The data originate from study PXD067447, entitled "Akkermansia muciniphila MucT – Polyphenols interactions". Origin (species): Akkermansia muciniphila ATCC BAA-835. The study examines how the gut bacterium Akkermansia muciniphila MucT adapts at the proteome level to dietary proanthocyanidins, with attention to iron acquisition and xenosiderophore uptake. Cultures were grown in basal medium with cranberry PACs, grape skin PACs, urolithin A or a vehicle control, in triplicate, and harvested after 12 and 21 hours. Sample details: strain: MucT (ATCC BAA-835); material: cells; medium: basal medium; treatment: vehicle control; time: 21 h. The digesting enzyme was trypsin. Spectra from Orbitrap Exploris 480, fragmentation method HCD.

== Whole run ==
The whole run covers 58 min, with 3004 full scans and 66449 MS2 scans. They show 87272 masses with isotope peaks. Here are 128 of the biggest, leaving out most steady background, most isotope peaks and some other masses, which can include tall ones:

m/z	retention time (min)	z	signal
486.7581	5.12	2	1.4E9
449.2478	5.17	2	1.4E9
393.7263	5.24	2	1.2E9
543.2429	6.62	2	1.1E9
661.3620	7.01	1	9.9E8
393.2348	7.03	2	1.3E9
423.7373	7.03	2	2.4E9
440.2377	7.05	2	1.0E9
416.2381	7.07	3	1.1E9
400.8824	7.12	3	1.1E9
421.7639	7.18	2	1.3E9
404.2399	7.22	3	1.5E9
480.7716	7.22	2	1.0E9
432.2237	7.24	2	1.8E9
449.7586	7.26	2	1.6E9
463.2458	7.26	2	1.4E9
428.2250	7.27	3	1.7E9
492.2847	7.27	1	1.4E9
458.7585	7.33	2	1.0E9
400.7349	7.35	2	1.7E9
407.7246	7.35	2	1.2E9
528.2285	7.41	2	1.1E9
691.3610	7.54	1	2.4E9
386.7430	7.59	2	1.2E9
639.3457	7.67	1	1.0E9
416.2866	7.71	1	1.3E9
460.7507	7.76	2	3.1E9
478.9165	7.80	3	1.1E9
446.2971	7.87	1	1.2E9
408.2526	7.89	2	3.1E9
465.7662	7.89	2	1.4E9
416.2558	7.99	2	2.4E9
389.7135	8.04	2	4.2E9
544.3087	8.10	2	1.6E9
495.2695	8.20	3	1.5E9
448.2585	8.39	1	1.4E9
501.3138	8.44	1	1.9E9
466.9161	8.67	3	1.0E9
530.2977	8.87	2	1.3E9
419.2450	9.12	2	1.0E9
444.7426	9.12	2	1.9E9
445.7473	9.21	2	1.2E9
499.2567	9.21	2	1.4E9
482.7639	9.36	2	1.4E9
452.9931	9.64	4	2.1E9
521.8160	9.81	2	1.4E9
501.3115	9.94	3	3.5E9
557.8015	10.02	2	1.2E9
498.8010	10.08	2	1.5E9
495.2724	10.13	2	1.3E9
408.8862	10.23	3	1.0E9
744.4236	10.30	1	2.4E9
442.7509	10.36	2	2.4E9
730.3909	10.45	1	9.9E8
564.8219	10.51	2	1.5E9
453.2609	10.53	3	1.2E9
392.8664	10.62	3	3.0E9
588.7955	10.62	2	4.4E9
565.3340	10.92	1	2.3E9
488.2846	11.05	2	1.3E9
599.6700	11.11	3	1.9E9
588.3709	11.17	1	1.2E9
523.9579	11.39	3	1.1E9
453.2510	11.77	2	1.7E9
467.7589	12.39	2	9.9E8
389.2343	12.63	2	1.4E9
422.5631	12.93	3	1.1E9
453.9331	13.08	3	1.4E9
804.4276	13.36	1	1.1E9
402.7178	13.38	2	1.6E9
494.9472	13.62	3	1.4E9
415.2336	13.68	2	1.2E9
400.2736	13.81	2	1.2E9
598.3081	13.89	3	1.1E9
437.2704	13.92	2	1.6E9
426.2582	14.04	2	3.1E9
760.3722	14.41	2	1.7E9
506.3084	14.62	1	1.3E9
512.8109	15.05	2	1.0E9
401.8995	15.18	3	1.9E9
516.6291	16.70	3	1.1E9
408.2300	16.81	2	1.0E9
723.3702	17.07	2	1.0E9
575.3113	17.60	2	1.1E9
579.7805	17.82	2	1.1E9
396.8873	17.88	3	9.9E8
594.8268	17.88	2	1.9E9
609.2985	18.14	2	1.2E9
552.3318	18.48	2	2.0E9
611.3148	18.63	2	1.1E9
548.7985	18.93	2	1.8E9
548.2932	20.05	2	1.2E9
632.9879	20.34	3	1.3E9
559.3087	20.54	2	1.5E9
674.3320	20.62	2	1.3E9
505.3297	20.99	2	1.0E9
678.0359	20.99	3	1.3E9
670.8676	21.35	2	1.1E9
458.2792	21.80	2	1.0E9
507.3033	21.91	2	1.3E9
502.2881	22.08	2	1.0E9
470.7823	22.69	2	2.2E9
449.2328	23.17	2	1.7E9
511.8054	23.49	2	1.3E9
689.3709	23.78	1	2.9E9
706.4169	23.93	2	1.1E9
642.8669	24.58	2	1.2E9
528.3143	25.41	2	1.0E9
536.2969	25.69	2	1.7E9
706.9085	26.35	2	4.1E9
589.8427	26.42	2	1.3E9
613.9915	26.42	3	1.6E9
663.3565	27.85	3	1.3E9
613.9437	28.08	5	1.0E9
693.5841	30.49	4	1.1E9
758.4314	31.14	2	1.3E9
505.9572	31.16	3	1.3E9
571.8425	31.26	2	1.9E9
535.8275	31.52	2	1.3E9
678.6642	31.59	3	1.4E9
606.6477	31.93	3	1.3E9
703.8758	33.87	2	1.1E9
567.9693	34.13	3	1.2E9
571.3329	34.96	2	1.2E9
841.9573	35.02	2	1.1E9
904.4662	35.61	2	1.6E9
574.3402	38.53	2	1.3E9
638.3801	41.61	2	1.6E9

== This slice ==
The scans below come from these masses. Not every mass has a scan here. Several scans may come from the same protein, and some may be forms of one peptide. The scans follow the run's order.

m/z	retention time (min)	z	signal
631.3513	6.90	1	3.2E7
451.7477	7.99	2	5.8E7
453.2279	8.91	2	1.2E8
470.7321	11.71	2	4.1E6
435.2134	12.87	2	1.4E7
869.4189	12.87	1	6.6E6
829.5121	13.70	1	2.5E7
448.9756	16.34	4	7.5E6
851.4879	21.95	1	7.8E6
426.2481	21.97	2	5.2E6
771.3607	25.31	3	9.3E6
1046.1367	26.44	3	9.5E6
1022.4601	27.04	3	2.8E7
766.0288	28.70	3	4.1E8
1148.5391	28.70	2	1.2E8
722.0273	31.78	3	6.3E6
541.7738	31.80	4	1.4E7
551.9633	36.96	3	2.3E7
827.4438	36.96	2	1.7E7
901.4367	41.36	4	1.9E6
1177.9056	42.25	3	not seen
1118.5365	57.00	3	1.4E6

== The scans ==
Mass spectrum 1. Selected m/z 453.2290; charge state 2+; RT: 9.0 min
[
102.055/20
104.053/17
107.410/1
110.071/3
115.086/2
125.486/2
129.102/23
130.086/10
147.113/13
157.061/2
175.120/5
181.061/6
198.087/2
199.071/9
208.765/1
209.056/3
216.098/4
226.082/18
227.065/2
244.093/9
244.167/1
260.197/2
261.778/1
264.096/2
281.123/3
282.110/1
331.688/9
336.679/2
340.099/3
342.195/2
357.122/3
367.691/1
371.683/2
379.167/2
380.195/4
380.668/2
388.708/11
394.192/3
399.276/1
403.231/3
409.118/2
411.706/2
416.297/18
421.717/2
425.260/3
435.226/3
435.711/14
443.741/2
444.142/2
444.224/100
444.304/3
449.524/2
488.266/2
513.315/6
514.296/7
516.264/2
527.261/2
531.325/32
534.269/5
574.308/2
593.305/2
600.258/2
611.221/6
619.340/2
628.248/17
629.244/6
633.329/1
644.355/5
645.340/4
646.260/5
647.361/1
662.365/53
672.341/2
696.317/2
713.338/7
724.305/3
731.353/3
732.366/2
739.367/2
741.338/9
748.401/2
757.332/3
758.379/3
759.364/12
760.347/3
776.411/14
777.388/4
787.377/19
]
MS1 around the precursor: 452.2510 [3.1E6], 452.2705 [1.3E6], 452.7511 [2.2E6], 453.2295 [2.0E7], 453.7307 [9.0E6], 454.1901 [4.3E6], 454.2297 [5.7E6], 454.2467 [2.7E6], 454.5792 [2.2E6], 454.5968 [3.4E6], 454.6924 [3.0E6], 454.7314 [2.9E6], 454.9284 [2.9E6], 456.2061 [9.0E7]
Best hit: ENMDRLK, high, 99%
Source protein: Uncharacterized protein (Amuc_0513, B2UNY1)
Annotation:
a1 102.06
immonium M 104.05
y1-18 129.10
y1-17 130.09
y1 147.11
a2 216.10
b2-18 226.08
b2-17 227.07
b2 244.09
y2 260.20
y5^2+ 331.69
b3-18 357.12
y6-17^2+ 380.20
y6^2+ 388.71
y3 416.30
prec-18^2+ 444.22
y4-18 513.32
y4-17 514.30
internal MDRL 516.26
y4 531.33
b5-18 628.25
y5-18 644.36
y5-17 645.34
b5 646.26
y5 662.37
b6-18 741.34
y6 776.41

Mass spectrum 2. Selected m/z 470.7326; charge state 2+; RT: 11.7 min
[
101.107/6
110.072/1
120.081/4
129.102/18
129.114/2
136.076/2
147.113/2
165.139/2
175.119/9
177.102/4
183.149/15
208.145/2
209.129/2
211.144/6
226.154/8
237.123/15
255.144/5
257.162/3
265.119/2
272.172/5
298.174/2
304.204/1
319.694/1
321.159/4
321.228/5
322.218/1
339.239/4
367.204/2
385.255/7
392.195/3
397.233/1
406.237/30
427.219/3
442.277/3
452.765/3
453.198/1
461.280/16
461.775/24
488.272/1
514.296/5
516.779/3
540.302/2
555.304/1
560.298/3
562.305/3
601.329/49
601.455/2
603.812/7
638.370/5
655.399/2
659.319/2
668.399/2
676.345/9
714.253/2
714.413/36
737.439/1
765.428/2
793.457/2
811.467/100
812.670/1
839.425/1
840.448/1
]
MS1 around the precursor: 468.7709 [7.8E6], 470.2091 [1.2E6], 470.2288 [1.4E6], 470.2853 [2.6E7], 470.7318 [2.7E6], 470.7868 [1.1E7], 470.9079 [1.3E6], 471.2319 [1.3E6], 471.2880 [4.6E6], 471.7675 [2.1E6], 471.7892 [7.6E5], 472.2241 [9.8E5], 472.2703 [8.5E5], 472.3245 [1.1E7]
Best hit: TYNGLAC[+71.0371]K, low, 40%
Source protein: Uncharacterized protein (Amuc_0513, B2UNY1), if the peptide is right
Annotation:
immonium K 101.11
y1-18 129.10
immonium Y 136.08
y1 147.11
a2 237.12
b2 265.12
y2 321.16
y3 392.20
y5 562.31
y6-17 659.32
y6 676.35

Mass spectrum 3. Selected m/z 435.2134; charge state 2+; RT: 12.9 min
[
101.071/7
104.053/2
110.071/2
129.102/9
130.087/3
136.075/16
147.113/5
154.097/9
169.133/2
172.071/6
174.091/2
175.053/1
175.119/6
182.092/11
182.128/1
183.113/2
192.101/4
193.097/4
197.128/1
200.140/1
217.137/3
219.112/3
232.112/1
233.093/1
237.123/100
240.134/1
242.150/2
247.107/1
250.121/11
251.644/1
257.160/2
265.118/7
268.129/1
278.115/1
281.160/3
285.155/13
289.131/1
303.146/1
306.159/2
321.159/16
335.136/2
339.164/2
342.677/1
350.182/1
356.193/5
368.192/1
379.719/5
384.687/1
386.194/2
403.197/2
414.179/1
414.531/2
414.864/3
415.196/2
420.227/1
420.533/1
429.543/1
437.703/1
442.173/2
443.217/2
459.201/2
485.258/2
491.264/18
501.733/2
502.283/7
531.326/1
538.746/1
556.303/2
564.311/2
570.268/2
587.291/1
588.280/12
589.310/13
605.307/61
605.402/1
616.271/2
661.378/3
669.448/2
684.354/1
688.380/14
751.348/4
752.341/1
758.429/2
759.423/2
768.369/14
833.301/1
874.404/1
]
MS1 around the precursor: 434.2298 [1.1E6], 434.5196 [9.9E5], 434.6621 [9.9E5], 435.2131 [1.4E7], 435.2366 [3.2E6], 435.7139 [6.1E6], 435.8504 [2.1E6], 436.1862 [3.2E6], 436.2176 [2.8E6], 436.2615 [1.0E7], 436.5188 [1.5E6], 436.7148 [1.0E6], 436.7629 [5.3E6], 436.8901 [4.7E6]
Best hit: TYNGLACK, high, 99%
Source protein: Uncharacterized protein (Amuc_0513, B2UNY1)
Annotation:
y1-18 129.10
y1-17 130.09
immonium Y 136.08
y1 147.11
internal NG 172.07
internal AC 175.05
y2-18 232.11
y2-17 233.09
a2 237.12
internal GLA 242.15
b2-18 247.11
y2 250.12
b2 265.12
internal YN 278.12
internal NGL 285.16
y3-18 303.15
y3 321.16
internal YNG 335.14
internal NGLA 356.19
y7^2+ 384.69
y5 491.26
y6-17 588.28
y6 605.31
y7-17 751.35
y7 768.37

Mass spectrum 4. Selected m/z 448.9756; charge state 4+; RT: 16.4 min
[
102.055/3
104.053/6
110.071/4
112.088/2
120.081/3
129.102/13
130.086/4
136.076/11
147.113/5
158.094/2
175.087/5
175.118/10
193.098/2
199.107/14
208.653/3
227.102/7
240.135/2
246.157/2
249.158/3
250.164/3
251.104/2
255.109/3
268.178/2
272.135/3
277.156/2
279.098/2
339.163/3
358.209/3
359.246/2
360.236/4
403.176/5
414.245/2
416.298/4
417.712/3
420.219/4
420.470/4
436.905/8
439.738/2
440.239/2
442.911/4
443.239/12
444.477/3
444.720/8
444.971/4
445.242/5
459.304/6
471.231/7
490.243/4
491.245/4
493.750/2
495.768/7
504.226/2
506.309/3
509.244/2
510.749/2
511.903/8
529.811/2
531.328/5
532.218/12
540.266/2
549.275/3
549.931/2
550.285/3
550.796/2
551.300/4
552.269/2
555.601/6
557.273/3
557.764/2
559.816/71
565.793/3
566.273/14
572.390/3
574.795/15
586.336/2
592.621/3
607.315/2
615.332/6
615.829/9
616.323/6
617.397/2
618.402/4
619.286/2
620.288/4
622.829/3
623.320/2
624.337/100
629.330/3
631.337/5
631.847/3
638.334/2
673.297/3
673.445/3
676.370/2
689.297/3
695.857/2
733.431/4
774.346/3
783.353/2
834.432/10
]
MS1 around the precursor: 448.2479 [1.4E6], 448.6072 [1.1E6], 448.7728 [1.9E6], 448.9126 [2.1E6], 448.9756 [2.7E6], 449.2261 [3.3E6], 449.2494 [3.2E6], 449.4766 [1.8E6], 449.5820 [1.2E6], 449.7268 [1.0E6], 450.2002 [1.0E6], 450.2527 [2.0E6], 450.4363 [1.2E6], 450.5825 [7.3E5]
Against scan 1, this peptide measures about 887.43 Da heavier. The peaks in common include that scan's y1, y3 and y4.
Best hit: DRMEISRENMDRLK, high, 99%
Source protein: Uncharacterized protein (Amuc_0513, B2UNY1)
Annotation:
immonium E 102.06
immonium M 104.05
immonium R-17 112.09
y1-18 129.10
y1-17 130.09
y1 147.11
y3^2+ 208.65
b2-17 255.11
b2 272.14
b3 403.18
y3 416.30
y13^4+ 420.22
y13^4+ 13C 420.47
prec-18^4+ 444.48
b7^2+ 444.72
a4 504.23
b8^2+ 509.24
b12^3+ 511.90
y4 531.33
b4 532.22
y9-18^2+ 565.79
y9^2+ 574.80
y10-17^2+ 622.83
y10^2+ 631.34
b11^2+ 689.30
y11^2+ 695.86

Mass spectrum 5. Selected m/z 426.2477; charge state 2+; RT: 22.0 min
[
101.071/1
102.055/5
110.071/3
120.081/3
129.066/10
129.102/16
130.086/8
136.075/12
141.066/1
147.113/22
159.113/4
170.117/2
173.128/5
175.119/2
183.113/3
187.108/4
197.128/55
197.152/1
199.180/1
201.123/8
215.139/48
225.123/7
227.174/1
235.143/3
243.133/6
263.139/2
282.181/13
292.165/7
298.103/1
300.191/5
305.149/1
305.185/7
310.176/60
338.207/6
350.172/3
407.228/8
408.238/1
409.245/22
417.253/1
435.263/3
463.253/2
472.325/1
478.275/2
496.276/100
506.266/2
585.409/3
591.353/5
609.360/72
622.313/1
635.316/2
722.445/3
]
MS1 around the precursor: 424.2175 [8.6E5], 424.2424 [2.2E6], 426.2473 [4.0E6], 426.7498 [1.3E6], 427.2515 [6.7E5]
Best hit: EILSVYK, high, 99%
Source protein: Uncharacterized protein (Amuc_0513, B2UNY1)
Annotation:
a1 102.06
y1-18 129.10
y1-17 130.09
immonium Y 136.08
y1 147.11
internal SV-28 159.11
internal LS-28 173.13
internal LS-18 183.11
internal SV 187.11
internal IL-28 199.18
internal LS 201.12
a2 215.14
b2-18 225.12
internal IL 227.17
internal VY-28 235.14
b2 243.13
internal VY 263.14
internal LSV-18 282.18
y2-18 292.17
internal LSV 300.19
y5^2+ 305.19
y2 310.18
b3-18 338.21
internal SVY 350.17
y3 409.25
internal LSVY 463.25
y4 496.28
y5-18 591.35
y5 609.36
y6 722.45

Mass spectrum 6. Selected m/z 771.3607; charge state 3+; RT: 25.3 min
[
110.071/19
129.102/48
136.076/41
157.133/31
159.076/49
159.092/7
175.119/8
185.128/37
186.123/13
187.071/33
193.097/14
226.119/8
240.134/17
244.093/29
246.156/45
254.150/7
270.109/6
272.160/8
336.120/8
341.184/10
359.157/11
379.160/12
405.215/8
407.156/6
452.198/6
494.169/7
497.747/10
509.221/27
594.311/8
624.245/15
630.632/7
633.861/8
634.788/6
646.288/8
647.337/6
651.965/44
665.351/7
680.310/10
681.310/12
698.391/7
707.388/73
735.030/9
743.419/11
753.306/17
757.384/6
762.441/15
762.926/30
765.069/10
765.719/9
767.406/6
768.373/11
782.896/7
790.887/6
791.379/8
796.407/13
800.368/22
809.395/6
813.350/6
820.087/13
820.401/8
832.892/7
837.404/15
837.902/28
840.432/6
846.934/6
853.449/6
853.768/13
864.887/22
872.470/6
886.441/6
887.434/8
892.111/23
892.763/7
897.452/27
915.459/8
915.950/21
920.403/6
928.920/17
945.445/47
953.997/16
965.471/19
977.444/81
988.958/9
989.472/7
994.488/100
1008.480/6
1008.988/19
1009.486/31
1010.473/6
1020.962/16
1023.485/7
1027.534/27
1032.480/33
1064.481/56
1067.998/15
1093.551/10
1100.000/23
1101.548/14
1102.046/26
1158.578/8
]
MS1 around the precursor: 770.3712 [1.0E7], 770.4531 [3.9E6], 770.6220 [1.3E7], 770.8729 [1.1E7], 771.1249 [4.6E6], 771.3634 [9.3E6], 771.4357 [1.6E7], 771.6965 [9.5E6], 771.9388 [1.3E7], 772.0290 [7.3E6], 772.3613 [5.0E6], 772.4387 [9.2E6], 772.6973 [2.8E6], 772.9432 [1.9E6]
Best hit: IASSPQESMLSRPDFSM[+15.9949]ADAR, high, 98%
Source protein: Uncharacterized protein (Amuc_0513, B2UNY1)
Annotation:
a2 157.13
y1 175.12
b2 185.13
y2 246.16
b3-18 254.15
b3 272.16
b4-18 341.18
y11^2+ 634.79
y7 813.35
y15-64^2+ 832.89
y15^2+ 864.89
y16-17^2+ 920.40
y16^2+ 928.92
y17-64^2+ 945.45
y17^2+ 977.44
y18-64^2+ 988.96
y18^2+ 1020.96
y19-64^2+ 1032.48
y19^2+ 1064.48
y20-64^2+ 1068.00
y20^2+ 1100.00
Further peaks fit a co-eluting peptide: DAGYDTAAIGKWGVGGGGQSHVPMTAGPHQR, 4+, precursor 770.37. Ions: b2 187.07, b3 244.09, b4 407.16, y5 594.31, y6 665.35, y9 994.49, y10 1093.55

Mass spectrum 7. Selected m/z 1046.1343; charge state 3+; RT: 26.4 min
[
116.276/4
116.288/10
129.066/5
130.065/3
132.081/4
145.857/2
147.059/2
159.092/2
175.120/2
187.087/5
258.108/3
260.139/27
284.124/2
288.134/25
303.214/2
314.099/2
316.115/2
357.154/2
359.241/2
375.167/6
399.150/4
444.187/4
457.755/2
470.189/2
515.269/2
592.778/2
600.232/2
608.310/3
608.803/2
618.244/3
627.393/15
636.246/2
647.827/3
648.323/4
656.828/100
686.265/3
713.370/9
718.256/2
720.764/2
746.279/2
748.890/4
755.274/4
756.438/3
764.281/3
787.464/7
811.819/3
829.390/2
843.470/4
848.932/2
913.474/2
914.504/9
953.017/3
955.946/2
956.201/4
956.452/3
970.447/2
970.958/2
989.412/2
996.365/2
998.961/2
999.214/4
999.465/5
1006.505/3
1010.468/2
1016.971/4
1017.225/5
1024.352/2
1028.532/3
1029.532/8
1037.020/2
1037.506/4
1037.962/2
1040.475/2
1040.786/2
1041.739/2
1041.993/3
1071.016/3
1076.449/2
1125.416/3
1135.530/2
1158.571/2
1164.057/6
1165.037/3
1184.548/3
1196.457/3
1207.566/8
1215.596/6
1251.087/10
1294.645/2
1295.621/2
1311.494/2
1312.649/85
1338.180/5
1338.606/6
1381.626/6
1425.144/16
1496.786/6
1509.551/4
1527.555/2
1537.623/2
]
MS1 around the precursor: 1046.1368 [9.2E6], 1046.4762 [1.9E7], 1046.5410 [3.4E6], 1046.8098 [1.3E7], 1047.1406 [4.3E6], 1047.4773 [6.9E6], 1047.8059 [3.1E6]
Best hit: TWSSC[+71.0371]SSGEEADESIAIPGEDASEPVQRK, medium, 75%
Source protein: Uncharacterized protein (Amuc_0513, B2UNY1), if the peptide is right
Annotation:
immonium W 159.09
a2 260.14
internal PGE 284.12
b2 288.13
y2 303.21
internal GEE 316.12
b3-18 357.15
b3 375.17
internal PGED 399.15
b4-18 444.19
y8^2+ 457.76
internal PGEDA 470.19
y9^2+ 515.27
y5 627.39
b5 636.25
y12-18^2+ 647.83
y12-17^2+ 648.32
y12^2+ 656.83
y13^2+ 713.37
y14^2+ 748.89
y6 756.44
y7 843.47
y17^2+ 913.47
y8 914.50
b9 996.37
y19^2+ 1006.51
y9 1029.53
prec-17^3+ 1040.48
y20^2+ 1071.02
b10 1125.42
y10 1158.57
y22^2+ 1164.06
b11 1196.46
y23^2+ 1207.57
y11 1215.60
y24^2+ 1251.09
y12-18 1294.65
y12-17 1295.62
b12 1311.49
y12 1312.65
y26^2+ 1381.63
y27^2+ 1425.14
y14 1496.79
b14-18 1509.55
b14 1527.56

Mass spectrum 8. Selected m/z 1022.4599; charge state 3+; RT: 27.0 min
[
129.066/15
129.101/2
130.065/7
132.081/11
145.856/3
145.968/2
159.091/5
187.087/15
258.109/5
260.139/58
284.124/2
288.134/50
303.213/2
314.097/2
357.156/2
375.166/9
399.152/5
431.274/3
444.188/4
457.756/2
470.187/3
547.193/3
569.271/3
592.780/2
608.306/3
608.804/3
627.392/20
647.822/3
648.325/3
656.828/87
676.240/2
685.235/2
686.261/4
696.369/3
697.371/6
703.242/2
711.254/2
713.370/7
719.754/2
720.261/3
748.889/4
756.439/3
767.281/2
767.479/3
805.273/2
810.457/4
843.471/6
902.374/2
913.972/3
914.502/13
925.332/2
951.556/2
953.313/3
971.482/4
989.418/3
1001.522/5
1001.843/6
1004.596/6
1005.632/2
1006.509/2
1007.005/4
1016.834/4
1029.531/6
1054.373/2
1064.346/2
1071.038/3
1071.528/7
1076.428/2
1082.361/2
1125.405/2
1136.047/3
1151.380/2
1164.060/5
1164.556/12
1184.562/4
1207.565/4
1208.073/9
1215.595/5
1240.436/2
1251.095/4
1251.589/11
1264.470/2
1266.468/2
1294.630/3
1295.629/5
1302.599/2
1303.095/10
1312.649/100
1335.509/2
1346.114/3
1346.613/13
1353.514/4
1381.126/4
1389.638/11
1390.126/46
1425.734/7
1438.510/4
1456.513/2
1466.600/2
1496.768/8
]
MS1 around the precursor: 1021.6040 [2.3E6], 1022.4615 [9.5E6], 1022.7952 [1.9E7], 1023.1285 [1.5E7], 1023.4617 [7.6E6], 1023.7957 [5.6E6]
Best hit: TWSSCSSGEEADESIAIPGEDASEPVQRK, high, 99%
Source protein: Uncharacterized protein (Amuc_0513, B2UNY1)
Annotation:
y1-18 129.10
immonium W 159.09
a2 260.14
internal PGE 284.12
b2 288.13
y2 303.21
b3-18 357.16
b3 375.17
internal PGED 399.15
y3 431.27
b4-18 444.19
y8^2+ 457.76
internal PGEDA 470.19
b5-18 547.19
y11^2+ 608.31
y11^2+ 13C 608.80
y5 627.39
y12-18^2+ 647.82
y12-17^2+ 648.33
y12^2+ 656.83
y13^2+ 713.37
y14^2+ 748.89
y6 756.44
y7 843.47
y8 914.50
b9 925.33
y19^2+ 1006.51
y19^2+ 13C 1007.01
y9 1029.53
b10 1054.37
y20^2+ 1071.04
b11 1125.41
y22^2+ 1164.06
y22^2+ 13C 1164.56
y23^2+ 1207.57
y23^2+ 13C 1208.07
y11 1215.60
b12 1240.44
y24^2+ 1251.10
y12-18 1294.63
y12-17 1295.63
y25^2+ 1302.60
y12 1312.65
y26^2+ 1346.11
y27-17^2+ 1381.13
y27^2+ 1389.64
y13 1425.73
b14-18 1438.51
b14 1456.51
y14 1496.77

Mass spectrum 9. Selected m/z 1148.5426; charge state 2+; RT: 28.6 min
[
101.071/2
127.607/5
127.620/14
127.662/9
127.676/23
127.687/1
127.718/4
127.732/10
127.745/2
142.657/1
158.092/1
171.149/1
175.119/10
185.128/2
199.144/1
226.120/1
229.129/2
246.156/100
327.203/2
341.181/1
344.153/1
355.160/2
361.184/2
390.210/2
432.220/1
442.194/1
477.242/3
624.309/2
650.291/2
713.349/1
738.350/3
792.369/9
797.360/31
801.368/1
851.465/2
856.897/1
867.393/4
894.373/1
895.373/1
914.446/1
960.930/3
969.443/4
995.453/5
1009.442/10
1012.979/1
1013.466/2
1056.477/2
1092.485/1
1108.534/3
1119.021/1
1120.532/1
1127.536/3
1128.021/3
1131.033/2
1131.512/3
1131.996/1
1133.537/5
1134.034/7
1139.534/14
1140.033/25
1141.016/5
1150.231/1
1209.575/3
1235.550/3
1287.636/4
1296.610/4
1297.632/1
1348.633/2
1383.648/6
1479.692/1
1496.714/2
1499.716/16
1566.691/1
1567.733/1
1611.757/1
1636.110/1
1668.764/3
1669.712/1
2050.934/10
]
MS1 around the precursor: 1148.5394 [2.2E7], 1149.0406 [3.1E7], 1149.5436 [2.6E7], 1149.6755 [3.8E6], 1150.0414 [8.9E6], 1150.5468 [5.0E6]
Relative to scan 6, this peptide measures about 15.99 Da lighter. Recurring here: scan 6's b2, y1 and y2. Moved by the same mass, divided by the ion's charge: that scan's y7 to 797.36, y15^2+ to 856.90, y17^2+ to 969.44, y19^2+ to 1056.48.
Best hit: IASSPQESMLSRPDFSMADAR, high, 99%
Source protein: Uncharacterized protein (Amuc_0513, B2UNY1)
Annotation:
immonium Q 101.07
y1-17 158.09
y1 175.12
b2 185.13
internal PQ 226.12
y2-17 229.13
y2 246.16
b4-18 341.18
y3-17 344.15
internal PQE 355.16
y3 361.18
y4 432.22
internal SPQE 442.19
y6 650.29
b7 713.35
y14^2+ 792.37
y7 797.36
y15^2+ 856.90
y8-18 894.37
y8-18 13C 895.37
y17-17^2+ 960.93
y17^2+ 969.44
y9 1009.44
y19^2+ 1056.48
prec-18^2+ 1139.53
prec-17^2+ 1140.03
y11-17 1235.55
b12 1287.64
y12-17 1348.63
b14 1499.72
y14-17 1566.69
b19 2050.93

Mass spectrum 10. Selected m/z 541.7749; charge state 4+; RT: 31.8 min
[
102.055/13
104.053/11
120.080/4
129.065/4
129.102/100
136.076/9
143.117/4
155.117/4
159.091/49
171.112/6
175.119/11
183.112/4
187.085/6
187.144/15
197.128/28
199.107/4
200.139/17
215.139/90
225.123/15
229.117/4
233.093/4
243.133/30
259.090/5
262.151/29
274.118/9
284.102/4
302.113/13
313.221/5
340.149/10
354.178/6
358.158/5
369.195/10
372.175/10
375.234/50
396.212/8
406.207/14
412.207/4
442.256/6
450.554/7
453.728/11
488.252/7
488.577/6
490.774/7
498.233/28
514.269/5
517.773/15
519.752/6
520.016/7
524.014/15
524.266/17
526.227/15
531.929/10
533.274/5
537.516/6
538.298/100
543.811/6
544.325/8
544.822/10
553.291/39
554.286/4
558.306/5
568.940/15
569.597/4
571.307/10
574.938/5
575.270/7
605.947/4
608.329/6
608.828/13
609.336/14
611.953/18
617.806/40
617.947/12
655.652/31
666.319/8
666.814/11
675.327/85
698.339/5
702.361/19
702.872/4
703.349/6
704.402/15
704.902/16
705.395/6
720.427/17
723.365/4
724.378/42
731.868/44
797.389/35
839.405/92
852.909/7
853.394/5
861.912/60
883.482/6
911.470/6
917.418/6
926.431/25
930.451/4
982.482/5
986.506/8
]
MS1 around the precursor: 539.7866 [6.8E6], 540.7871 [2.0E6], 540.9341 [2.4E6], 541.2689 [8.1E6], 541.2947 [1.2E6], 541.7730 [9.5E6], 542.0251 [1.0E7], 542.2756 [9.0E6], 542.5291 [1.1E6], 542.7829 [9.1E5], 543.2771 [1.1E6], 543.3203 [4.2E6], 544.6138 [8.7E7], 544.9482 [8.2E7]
Best hit: AKLEEMLDEAKDRMEISR, high, 99%
Source protein: Uncharacterized protein (Amuc_0513, B2UNY1)
Annotation:
immonium E 102.06
immonium M 104.05
y1 175.12
b2-17 183.11
b2 200.14
y2 262.15
b3 313.22
internal LDE-18 340.15
internal LDE 358.16
y9^3+ 369.20
internal LEE 372.18
y3 375.23
y6^2+ 396.21
y10^3+ 412.21
y11^3+ 450.55
y7^2+ 453.73
y12^3+ 488.25
y8^2+ 517.77
y17^4+ 524.01
y17^4+ 13C 524.27
y13^3+ 531.93
prec-17^4+ 537.52
y9^2+ 553.29
b5-17 554.29
b5 571.31
y14^3+ 574.94
y14^3+ 13C 575.27
y10^2+ 617.81
y15^3+ 617.95
y16^3+ 655.65
y11-18^2+ 666.32
y11-17^2+ 666.81
y11^2+ 675.33
y12-17^2+ 723.37
y12^2+ 731.87
y13^2+ 797.39
y14-18^2+ 852.91
y14-17^2+ 853.39
y14^2+ 861.91
y15-18^2+ 917.42
y15^2+ 926.43
b8 930.45

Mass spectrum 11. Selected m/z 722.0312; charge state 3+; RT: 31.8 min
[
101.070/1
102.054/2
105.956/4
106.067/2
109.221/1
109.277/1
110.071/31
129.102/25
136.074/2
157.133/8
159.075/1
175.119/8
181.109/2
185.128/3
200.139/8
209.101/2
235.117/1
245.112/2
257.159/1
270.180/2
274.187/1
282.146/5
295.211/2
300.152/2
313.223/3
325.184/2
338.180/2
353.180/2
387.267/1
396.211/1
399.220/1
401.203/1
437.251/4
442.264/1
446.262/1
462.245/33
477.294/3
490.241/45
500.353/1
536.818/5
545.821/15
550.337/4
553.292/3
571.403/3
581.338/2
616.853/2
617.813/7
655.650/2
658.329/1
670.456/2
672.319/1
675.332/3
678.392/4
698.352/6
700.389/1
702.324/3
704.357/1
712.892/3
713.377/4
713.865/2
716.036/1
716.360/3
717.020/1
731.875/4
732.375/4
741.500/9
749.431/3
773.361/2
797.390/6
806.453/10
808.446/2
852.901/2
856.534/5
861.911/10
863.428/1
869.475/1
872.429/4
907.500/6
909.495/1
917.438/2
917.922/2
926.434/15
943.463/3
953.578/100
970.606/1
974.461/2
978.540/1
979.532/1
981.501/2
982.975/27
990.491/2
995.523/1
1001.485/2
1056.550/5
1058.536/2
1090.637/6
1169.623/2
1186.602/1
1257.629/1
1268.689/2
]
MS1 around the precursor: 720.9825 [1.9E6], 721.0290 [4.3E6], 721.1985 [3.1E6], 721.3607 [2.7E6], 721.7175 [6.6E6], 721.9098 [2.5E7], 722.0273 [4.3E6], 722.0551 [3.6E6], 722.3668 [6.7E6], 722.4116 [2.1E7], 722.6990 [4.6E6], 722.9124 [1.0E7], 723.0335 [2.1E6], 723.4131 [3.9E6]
The same neutral mass as scan 10, in a different charge state and at about the same time. The peaks in common include that scan's y9^2+, y10^2+, y11^2+, y12^2+, y13^2+, y14^2+, y15^2+ and y16^3+.
Best hit: AKLEEMLDEAKDRMEISR, high, 99%
Source protein: Uncharacterized protein (Amuc_0513, B2UNY1)
Annotation:
immonium E 102.05
y1 175.12
b2 200.14
b3-18 295.21
b3 313.22
y6^2+ 396.21
b4 442.26
y9^2+ 553.29
y10^2+ 617.81
y16^3+ 655.65
y11^2+ 675.33
y17^3+ 698.35
prec-17^3+ 716.36
y12^2+ 731.88
y12^2+ 13C 732.38
y13^2+ 797.39
y14-18^2+ 852.90
y14^2+ 861.91
y15-17^2+ 917.92
y15^2+ 926.43
b16-17^2+ 943.46
y16-17^2+ 974.46
y16^2+ 982.98
Further peaks fit a co-eluting peptide: AIDTLKLEGDEATGAQIVYR, 3+, precursor 721.71. Ions: b2 185.13, b3 300.15, y2 338.18, b4 401.20, y3 437.25, y4 550.34, y5 678.39, y6 749.43, y7 806.45, y8 907.50, y9 978.54, b10 1056.55

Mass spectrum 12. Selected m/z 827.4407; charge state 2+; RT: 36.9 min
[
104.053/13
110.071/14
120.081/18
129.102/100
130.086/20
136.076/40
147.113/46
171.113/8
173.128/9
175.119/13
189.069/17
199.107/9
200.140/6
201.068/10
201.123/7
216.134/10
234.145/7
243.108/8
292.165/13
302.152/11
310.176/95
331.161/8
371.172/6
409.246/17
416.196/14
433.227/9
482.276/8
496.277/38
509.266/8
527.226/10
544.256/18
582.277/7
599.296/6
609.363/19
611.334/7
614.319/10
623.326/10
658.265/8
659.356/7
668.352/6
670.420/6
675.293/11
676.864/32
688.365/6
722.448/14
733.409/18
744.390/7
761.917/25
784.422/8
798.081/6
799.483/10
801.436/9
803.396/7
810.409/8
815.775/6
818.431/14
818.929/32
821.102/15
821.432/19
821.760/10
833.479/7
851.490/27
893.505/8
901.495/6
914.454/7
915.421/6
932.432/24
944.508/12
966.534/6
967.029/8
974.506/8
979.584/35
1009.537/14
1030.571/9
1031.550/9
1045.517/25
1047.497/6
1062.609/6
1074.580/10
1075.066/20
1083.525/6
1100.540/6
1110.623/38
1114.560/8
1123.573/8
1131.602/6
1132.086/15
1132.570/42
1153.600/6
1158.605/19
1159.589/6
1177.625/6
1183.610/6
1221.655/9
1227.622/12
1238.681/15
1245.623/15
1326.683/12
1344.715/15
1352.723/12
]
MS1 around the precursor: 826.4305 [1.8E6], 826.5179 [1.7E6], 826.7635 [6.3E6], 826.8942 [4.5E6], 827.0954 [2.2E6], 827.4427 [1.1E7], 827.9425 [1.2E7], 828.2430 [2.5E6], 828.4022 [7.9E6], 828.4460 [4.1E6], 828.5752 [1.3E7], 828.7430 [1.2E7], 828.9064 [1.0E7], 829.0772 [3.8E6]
Compared with scan 5, the neutral mass is about 802.39 Da heavier. Shared peaks include that scan's y1, y2, y3, y4, y5 and y6. Moved by the same mass: scan 5's b2 to 1045.52 (b9 here).
Best hit: MGLNQMKEILSVYK, high, 99%
Source protein: Uncharacterized protein (Amuc_0513, B2UNY1)
Annotation:
immonium M 104.05
y1-18 129.10
y1-17 130.09
immonium Y 136.08
y1 147.11
internal GL 171.11
internal LS-28 173.13
b2 189.07
internal LS 201.12
internal NQ 243.11
y2-18 292.17
b3 302.15
y2 310.18
y3 409.25
b4 416.20
y4 496.28
b5-17 527.23
b5 544.26
y5 609.36
y10-17^2+ 611.33
b11-18^2+ 614.32
b11^2+ 623.33
b6-17 658.27
y11-17^2+ 668.35
b6 675.29
y11^2+ 676.86
y6 722.45
y12^2+ 733.41
y13^2+ 761.92
b7 803.40
prec-18^2+ 818.43
prec-17^2+ 818.93
y7-18 833.48
y7 851.49
b8 932.43
y8 979.58
b9 1045.52
y9 1110.62
b10 1158.61
y10-17 1221.66
b11-18 1227.62
y10 1238.68
b11 1245.62
b12-18 1326.68
b12 1344.72
y11 1352.72

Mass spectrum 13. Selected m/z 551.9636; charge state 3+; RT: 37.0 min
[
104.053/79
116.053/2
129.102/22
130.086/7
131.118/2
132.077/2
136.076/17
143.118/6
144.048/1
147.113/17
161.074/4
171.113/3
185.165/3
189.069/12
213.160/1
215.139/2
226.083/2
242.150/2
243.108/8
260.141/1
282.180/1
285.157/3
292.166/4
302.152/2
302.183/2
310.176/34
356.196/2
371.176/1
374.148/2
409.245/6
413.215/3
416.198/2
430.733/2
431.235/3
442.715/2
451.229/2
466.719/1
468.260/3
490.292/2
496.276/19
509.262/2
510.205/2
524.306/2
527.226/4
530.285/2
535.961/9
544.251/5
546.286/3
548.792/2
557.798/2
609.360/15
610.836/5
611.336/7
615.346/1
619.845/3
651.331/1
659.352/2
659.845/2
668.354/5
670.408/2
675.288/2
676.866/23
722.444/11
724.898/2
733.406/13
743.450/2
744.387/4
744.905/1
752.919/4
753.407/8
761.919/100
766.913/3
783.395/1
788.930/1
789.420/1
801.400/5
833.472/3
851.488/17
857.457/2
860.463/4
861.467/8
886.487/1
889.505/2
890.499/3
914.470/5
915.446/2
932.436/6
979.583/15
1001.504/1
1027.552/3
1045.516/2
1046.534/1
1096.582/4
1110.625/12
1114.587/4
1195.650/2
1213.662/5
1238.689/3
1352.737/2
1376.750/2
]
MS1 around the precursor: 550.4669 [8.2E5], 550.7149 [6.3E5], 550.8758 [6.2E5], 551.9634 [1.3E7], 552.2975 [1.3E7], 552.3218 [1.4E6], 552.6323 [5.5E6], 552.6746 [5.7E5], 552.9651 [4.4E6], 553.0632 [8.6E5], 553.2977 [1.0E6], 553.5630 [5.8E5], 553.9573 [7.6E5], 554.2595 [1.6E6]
The same neutral mass as scan 12, at another charge and at about the same time. Recurring here: that scan's y7, y8, y9, y10, y11, y11^2+, y12^2+ and y13^2+.
Best hit: MGLNQMKEILSVYK, high, 99%
Source protein: Uncharacterized protein (Amuc_0513, B2UNY1)
Annotation:
immonium M 104.05
y1-18 129.10
y1-17 130.09
immonium Y 136.08
internal GL-28 143.12
y1 147.11
a2 161.07
internal GL 171.11
b2 189.07
internal NQ 243.11
internal MK 260.14
internal GLN 285.16
y2-18 292.17
b3 302.15
y2 310.18
internal LNQ 356.20
internal NQM 374.15
y3 409.25
internal GLNQ 413.22
b4 416.20
b8^2+ 466.72
y8^2+ 490.29
y4 496.28
b5-17 527.23
b5 544.25
prec-17^3+ 546.29
y5 609.36
y10-18^2+ 610.84
y10-17^2+ 611.34
y10^2+ 619.85
y11-17^2+ 668.35
b6 675.29
y11^2+ 676.87
y6 722.44
y12-17^2+ 724.90
y12^2+ 733.41
y13-18^2+ 752.92
y13-17^2+ 753.41
y13^2+ 761.92
y7-18 833.47
y7 851.49
b8 932.44
y8 979.58
b9 1045.52
y9 1110.63
y10 1238.69
y11 1352.74

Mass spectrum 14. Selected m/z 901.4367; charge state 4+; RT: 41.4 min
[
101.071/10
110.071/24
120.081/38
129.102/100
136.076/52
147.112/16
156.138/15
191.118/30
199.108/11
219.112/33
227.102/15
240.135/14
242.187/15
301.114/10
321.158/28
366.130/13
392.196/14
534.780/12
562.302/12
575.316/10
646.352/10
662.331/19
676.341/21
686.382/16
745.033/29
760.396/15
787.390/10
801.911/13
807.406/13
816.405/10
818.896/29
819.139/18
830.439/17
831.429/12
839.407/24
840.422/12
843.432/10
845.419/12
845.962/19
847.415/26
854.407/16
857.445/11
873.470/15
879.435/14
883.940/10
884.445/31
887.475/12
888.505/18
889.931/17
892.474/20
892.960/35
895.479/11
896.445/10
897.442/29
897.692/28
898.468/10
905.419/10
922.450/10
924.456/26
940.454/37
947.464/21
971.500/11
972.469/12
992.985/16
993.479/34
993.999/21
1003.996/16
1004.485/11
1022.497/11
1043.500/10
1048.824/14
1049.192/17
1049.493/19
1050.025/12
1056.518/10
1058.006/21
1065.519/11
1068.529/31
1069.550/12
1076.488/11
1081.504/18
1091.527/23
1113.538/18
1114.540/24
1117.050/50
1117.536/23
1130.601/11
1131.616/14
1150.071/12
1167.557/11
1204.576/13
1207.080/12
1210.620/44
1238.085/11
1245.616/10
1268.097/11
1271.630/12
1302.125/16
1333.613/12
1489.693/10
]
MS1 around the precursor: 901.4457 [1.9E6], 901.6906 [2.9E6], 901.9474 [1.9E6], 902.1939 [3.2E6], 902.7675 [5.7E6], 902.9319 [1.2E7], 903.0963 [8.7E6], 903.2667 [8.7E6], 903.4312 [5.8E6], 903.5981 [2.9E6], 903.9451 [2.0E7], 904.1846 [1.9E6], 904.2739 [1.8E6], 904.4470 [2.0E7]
Best hit: AFLKDANLQEDMELHGMVSLYEKTYNGLAC[+71.0371]K, fairly high, 90%
Source protein: Uncharacterized protein (Amuc_0513, B2UNY1)
Annotation:
immonium Q 101.07
immonium H 110.07
immonium F 120.08
y1-18 129.10
immonium Y 136.08
y1 147.11
a2 191.12
b2 219.11
internal DAN 301.11
y2 321.16
y3 392.20
y9^2+ 534.78
y5 562.30
b5 575.32
b6 646.35
y17^3+ 662.33
y6 676.34
b7 760.40
y14^2+ 830.44
y7 839.41
b8 873.47
y8-18 922.45
y16^2+ 924.46
y8 940.45
b17^2+ 972.47
y17^2+ 992.99
y17^2+ 13C 993.48
b19^2+ 1065.52
b10-17 1113.54
b10-17 13C 1114.54
b10 1130.60
b11 1245.62
b22^2+ 1268.10

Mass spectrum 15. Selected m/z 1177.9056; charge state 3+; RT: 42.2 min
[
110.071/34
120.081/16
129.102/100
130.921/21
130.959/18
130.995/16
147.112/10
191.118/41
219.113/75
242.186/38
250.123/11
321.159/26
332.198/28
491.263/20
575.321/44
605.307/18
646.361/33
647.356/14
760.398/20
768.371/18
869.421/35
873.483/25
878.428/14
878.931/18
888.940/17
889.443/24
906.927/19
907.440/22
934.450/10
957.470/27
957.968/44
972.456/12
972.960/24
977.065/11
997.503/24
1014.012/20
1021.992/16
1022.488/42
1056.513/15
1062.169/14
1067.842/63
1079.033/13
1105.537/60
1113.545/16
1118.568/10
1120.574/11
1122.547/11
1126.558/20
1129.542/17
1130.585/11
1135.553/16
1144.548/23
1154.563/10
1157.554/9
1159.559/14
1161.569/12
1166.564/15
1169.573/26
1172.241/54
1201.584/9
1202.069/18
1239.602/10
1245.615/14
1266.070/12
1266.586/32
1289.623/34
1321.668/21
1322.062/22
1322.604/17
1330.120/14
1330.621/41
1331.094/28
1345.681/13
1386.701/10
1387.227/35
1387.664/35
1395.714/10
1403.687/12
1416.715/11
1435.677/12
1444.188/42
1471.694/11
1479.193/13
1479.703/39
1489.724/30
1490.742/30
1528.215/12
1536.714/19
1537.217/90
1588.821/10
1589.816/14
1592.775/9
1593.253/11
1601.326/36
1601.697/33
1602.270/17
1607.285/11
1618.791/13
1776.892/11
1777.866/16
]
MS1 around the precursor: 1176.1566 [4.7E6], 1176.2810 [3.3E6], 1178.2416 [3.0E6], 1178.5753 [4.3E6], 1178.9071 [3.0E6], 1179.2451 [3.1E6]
Relative to scan 14, this peptide measures about 71.02 Da lighter. Shared peaks include that scan's b5, b6, b7, b8, b10, b11, b17^2+ and y1. Shifted by that mass, divided by the ion's charge: that scan's y6 to 605.31, y7 to 768.37, y8 to 869.42, y16^2+ to 888.94, y17^2+ to 957.47.
Best hit: AFLKDANLQEDMELHGMVSLYEKTYNGLACK, high, 99%
Source protein: Uncharacterized protein (Amuc_0513, B2UNY1)
Annotation:
immonium H 110.07
immonium F 120.08
y1-18 129.10
y1 147.11
a2 191.12
b2 219.11
y2 250.12
y3 321.16
b3 332.20
y5 491.26
b5 575.32
y6 605.31
b6 646.36
b7 760.40
y7 768.37
y8 869.42
b8 873.48
b15^2+ 878.43
b15^2+ 13C 878.93
y16^2+ 888.94
y16^2+ 13C 889.44
b16^2+ 906.93
y17^2+ 957.47
y17^2+ 13C 957.97
b17^2+ 972.46
b17^2+ 13C 972.96
y9 997.50
y18^2+ 1014.01
b18^2+ 1021.99
b19-18^2+ 1056.51
b10-17 1113.55
y10 1126.56
b10 1130.59
y20-17^2+ 1135.55
prec-17^3+ 1172.24
y21^2+ 1201.58
b11 1245.62
y22^2+ 1266.07
y11 1289.62
y23^2+ 1330.12
y23^2+ 13C 1330.62
y26^2+ 1479.19
y26^2+ 13C 1479.70
y13 1489.72
y27-17^2+ 1528.22
y27^2+ 1536.71
y14 1588.82
y14 13C 1589.82
b14 1618.79
y16 1776.89

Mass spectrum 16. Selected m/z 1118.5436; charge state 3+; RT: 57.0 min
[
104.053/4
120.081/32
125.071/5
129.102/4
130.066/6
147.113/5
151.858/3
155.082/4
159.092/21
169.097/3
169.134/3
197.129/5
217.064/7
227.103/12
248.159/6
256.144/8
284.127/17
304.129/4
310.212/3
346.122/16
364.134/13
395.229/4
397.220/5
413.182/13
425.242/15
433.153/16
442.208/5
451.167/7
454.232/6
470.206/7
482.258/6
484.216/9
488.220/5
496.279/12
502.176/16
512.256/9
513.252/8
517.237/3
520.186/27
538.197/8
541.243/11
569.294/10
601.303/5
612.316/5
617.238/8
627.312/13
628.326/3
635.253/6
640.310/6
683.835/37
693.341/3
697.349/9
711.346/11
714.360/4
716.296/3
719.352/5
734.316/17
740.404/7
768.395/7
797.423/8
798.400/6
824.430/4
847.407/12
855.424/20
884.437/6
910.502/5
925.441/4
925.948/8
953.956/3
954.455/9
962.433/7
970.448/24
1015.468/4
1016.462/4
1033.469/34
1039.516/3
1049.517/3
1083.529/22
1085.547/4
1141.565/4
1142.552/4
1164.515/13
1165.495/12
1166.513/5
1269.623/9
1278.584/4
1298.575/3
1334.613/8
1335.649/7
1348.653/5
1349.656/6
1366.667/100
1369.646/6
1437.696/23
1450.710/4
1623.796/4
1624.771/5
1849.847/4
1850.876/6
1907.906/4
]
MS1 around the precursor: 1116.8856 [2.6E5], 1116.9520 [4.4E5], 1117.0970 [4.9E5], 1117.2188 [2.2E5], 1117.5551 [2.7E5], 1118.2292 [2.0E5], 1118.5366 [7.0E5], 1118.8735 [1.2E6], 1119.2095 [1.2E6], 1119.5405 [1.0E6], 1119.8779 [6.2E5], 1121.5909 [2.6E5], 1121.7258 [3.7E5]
Best hit: [+26.0157]-CSFSSPVIDAMIGLGPEWAPWLDSAQSSFTK, fairly high, 90%
Source protein: Uncharacterized protein (Amuc_0513, B2UNY1)
Annotation:
immonium M 104.05
immonium F 120.08
y1-18 129.10
y1 147.11
internal GP 155.08
immonium W 159.09
internal AP 169.10
internal PV-28 169.13
internal PV 197.13
b2 217.06
internal PE 227.10
y2 248.16
internal GPE 284.13
internal PVI 310.21
b3-18 346.12
b3 364.13
y3 395.23
internal PEW 413.18
internal PVID 425.24
b4-18 433.15
b4 451.17
internal GPEW 470.21
y4 482.26
internal PEWA 484.22
internal PVIDA 496.28
b5-18 520.19
b5 538.20
y5 569.29
b6-18 617.24
b6 635.25
y12^2+ 683.84
y6 697.35
b7-18 716.30
y13^2+ 719.35
b7 734.32
y7 768.40
b8 847.41
y8 855.42
y16^2+ 925.44
y16^2+ 13C 925.95
y17^2+ 953.96
b9 962.43
y9 970.45
b10-18 1015.47
b10 1033.47
y10 1083.53
b11 1164.52
y11 1269.62
b13 1334.61
y12-18 1348.65
y12-17 1349.66
y12 1366.67
y13 1437.70
y14 1623.80
y16 1849.85

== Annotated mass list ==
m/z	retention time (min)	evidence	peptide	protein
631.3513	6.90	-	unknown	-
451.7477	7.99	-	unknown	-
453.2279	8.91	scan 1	ENMDRLK	Uncharacterized protein (B2UNY1)
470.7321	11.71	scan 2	TYNGLAC[+71.0371]K (only a guess)	Uncharacterized protein (B2UNY1), if the peptide is right
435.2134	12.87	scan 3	TYNGLACK	Uncharacterized protein (B2UNY1)
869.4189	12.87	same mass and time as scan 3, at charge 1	TYNGLACK	Uncharacterized protein (B2UNY1)
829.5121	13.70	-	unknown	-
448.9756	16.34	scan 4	DRMEISRENMDRLK	Uncharacterized protein (B2UNY1)
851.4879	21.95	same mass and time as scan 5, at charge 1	EILSVYK	Uncharacterized protein (B2UNY1)
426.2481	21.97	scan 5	EILSVYK	Uncharacterized protein (B2UNY1)
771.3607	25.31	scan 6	IASSPQESMLSRPDFSM[+15.9949]ADAR	Uncharacterized protein (B2UNY1)
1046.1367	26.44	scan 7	TWSSC[+71.0371]SSGEEADESIAIPGEDASEPVQRK (uncertain)	Uncharacterized protein (B2UNY1), if the peptide is right
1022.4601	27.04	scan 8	TWSSCSSGEEADESIAIPGEDASEPVQRK	Uncharacterized protein (B2UNY1)
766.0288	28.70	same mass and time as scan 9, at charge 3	IASSPQESMLSRPDFSMADAR	Uncharacterized protein (B2UNY1)
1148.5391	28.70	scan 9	IASSPQESMLSRPDFSMADAR	Uncharacterized protein (B2UNY1)
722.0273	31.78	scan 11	AKLEEMLDEAKDRMEISR	Uncharacterized protein (B2UNY1)
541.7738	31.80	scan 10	AKLEEMLDEAKDRMEISR	Uncharacterized protein (B2UNY1)
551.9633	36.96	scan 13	MGLNQMKEILSVYK	Uncharacterized protein (B2UNY1)
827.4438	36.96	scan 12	MGLNQMKEILSVYK	Uncharacterized protein (B2UNY1)
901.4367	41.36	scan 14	AFLKDANLQEDMELHGMVSLYEKTYNGLAC[+71.0371]K	Uncharacterized protein (B2UNY1)
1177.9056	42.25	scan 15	AFLKDANLQEDMELHGMVSLYEKTYNGLACK	Uncharacterized protein (B2UNY1)
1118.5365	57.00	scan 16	[+26.0157]-CSFSSPVIDAMIGLGPEWAPWLDSAQSSFTK	Uncharacterized protein (B2UNY1)

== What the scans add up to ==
- Scans 1, 3, 4, 5, 6, 8, 9, 10, 11, 12, 13, 14, 15 and 16: 10 peptides of Uncharacterized protein (Amuc_0513, B2UNY1). These scans cover residues 97-170, 233-263, 274-298 and 334-354 of its 733 residues. Scans 2 and 7 may belong here too.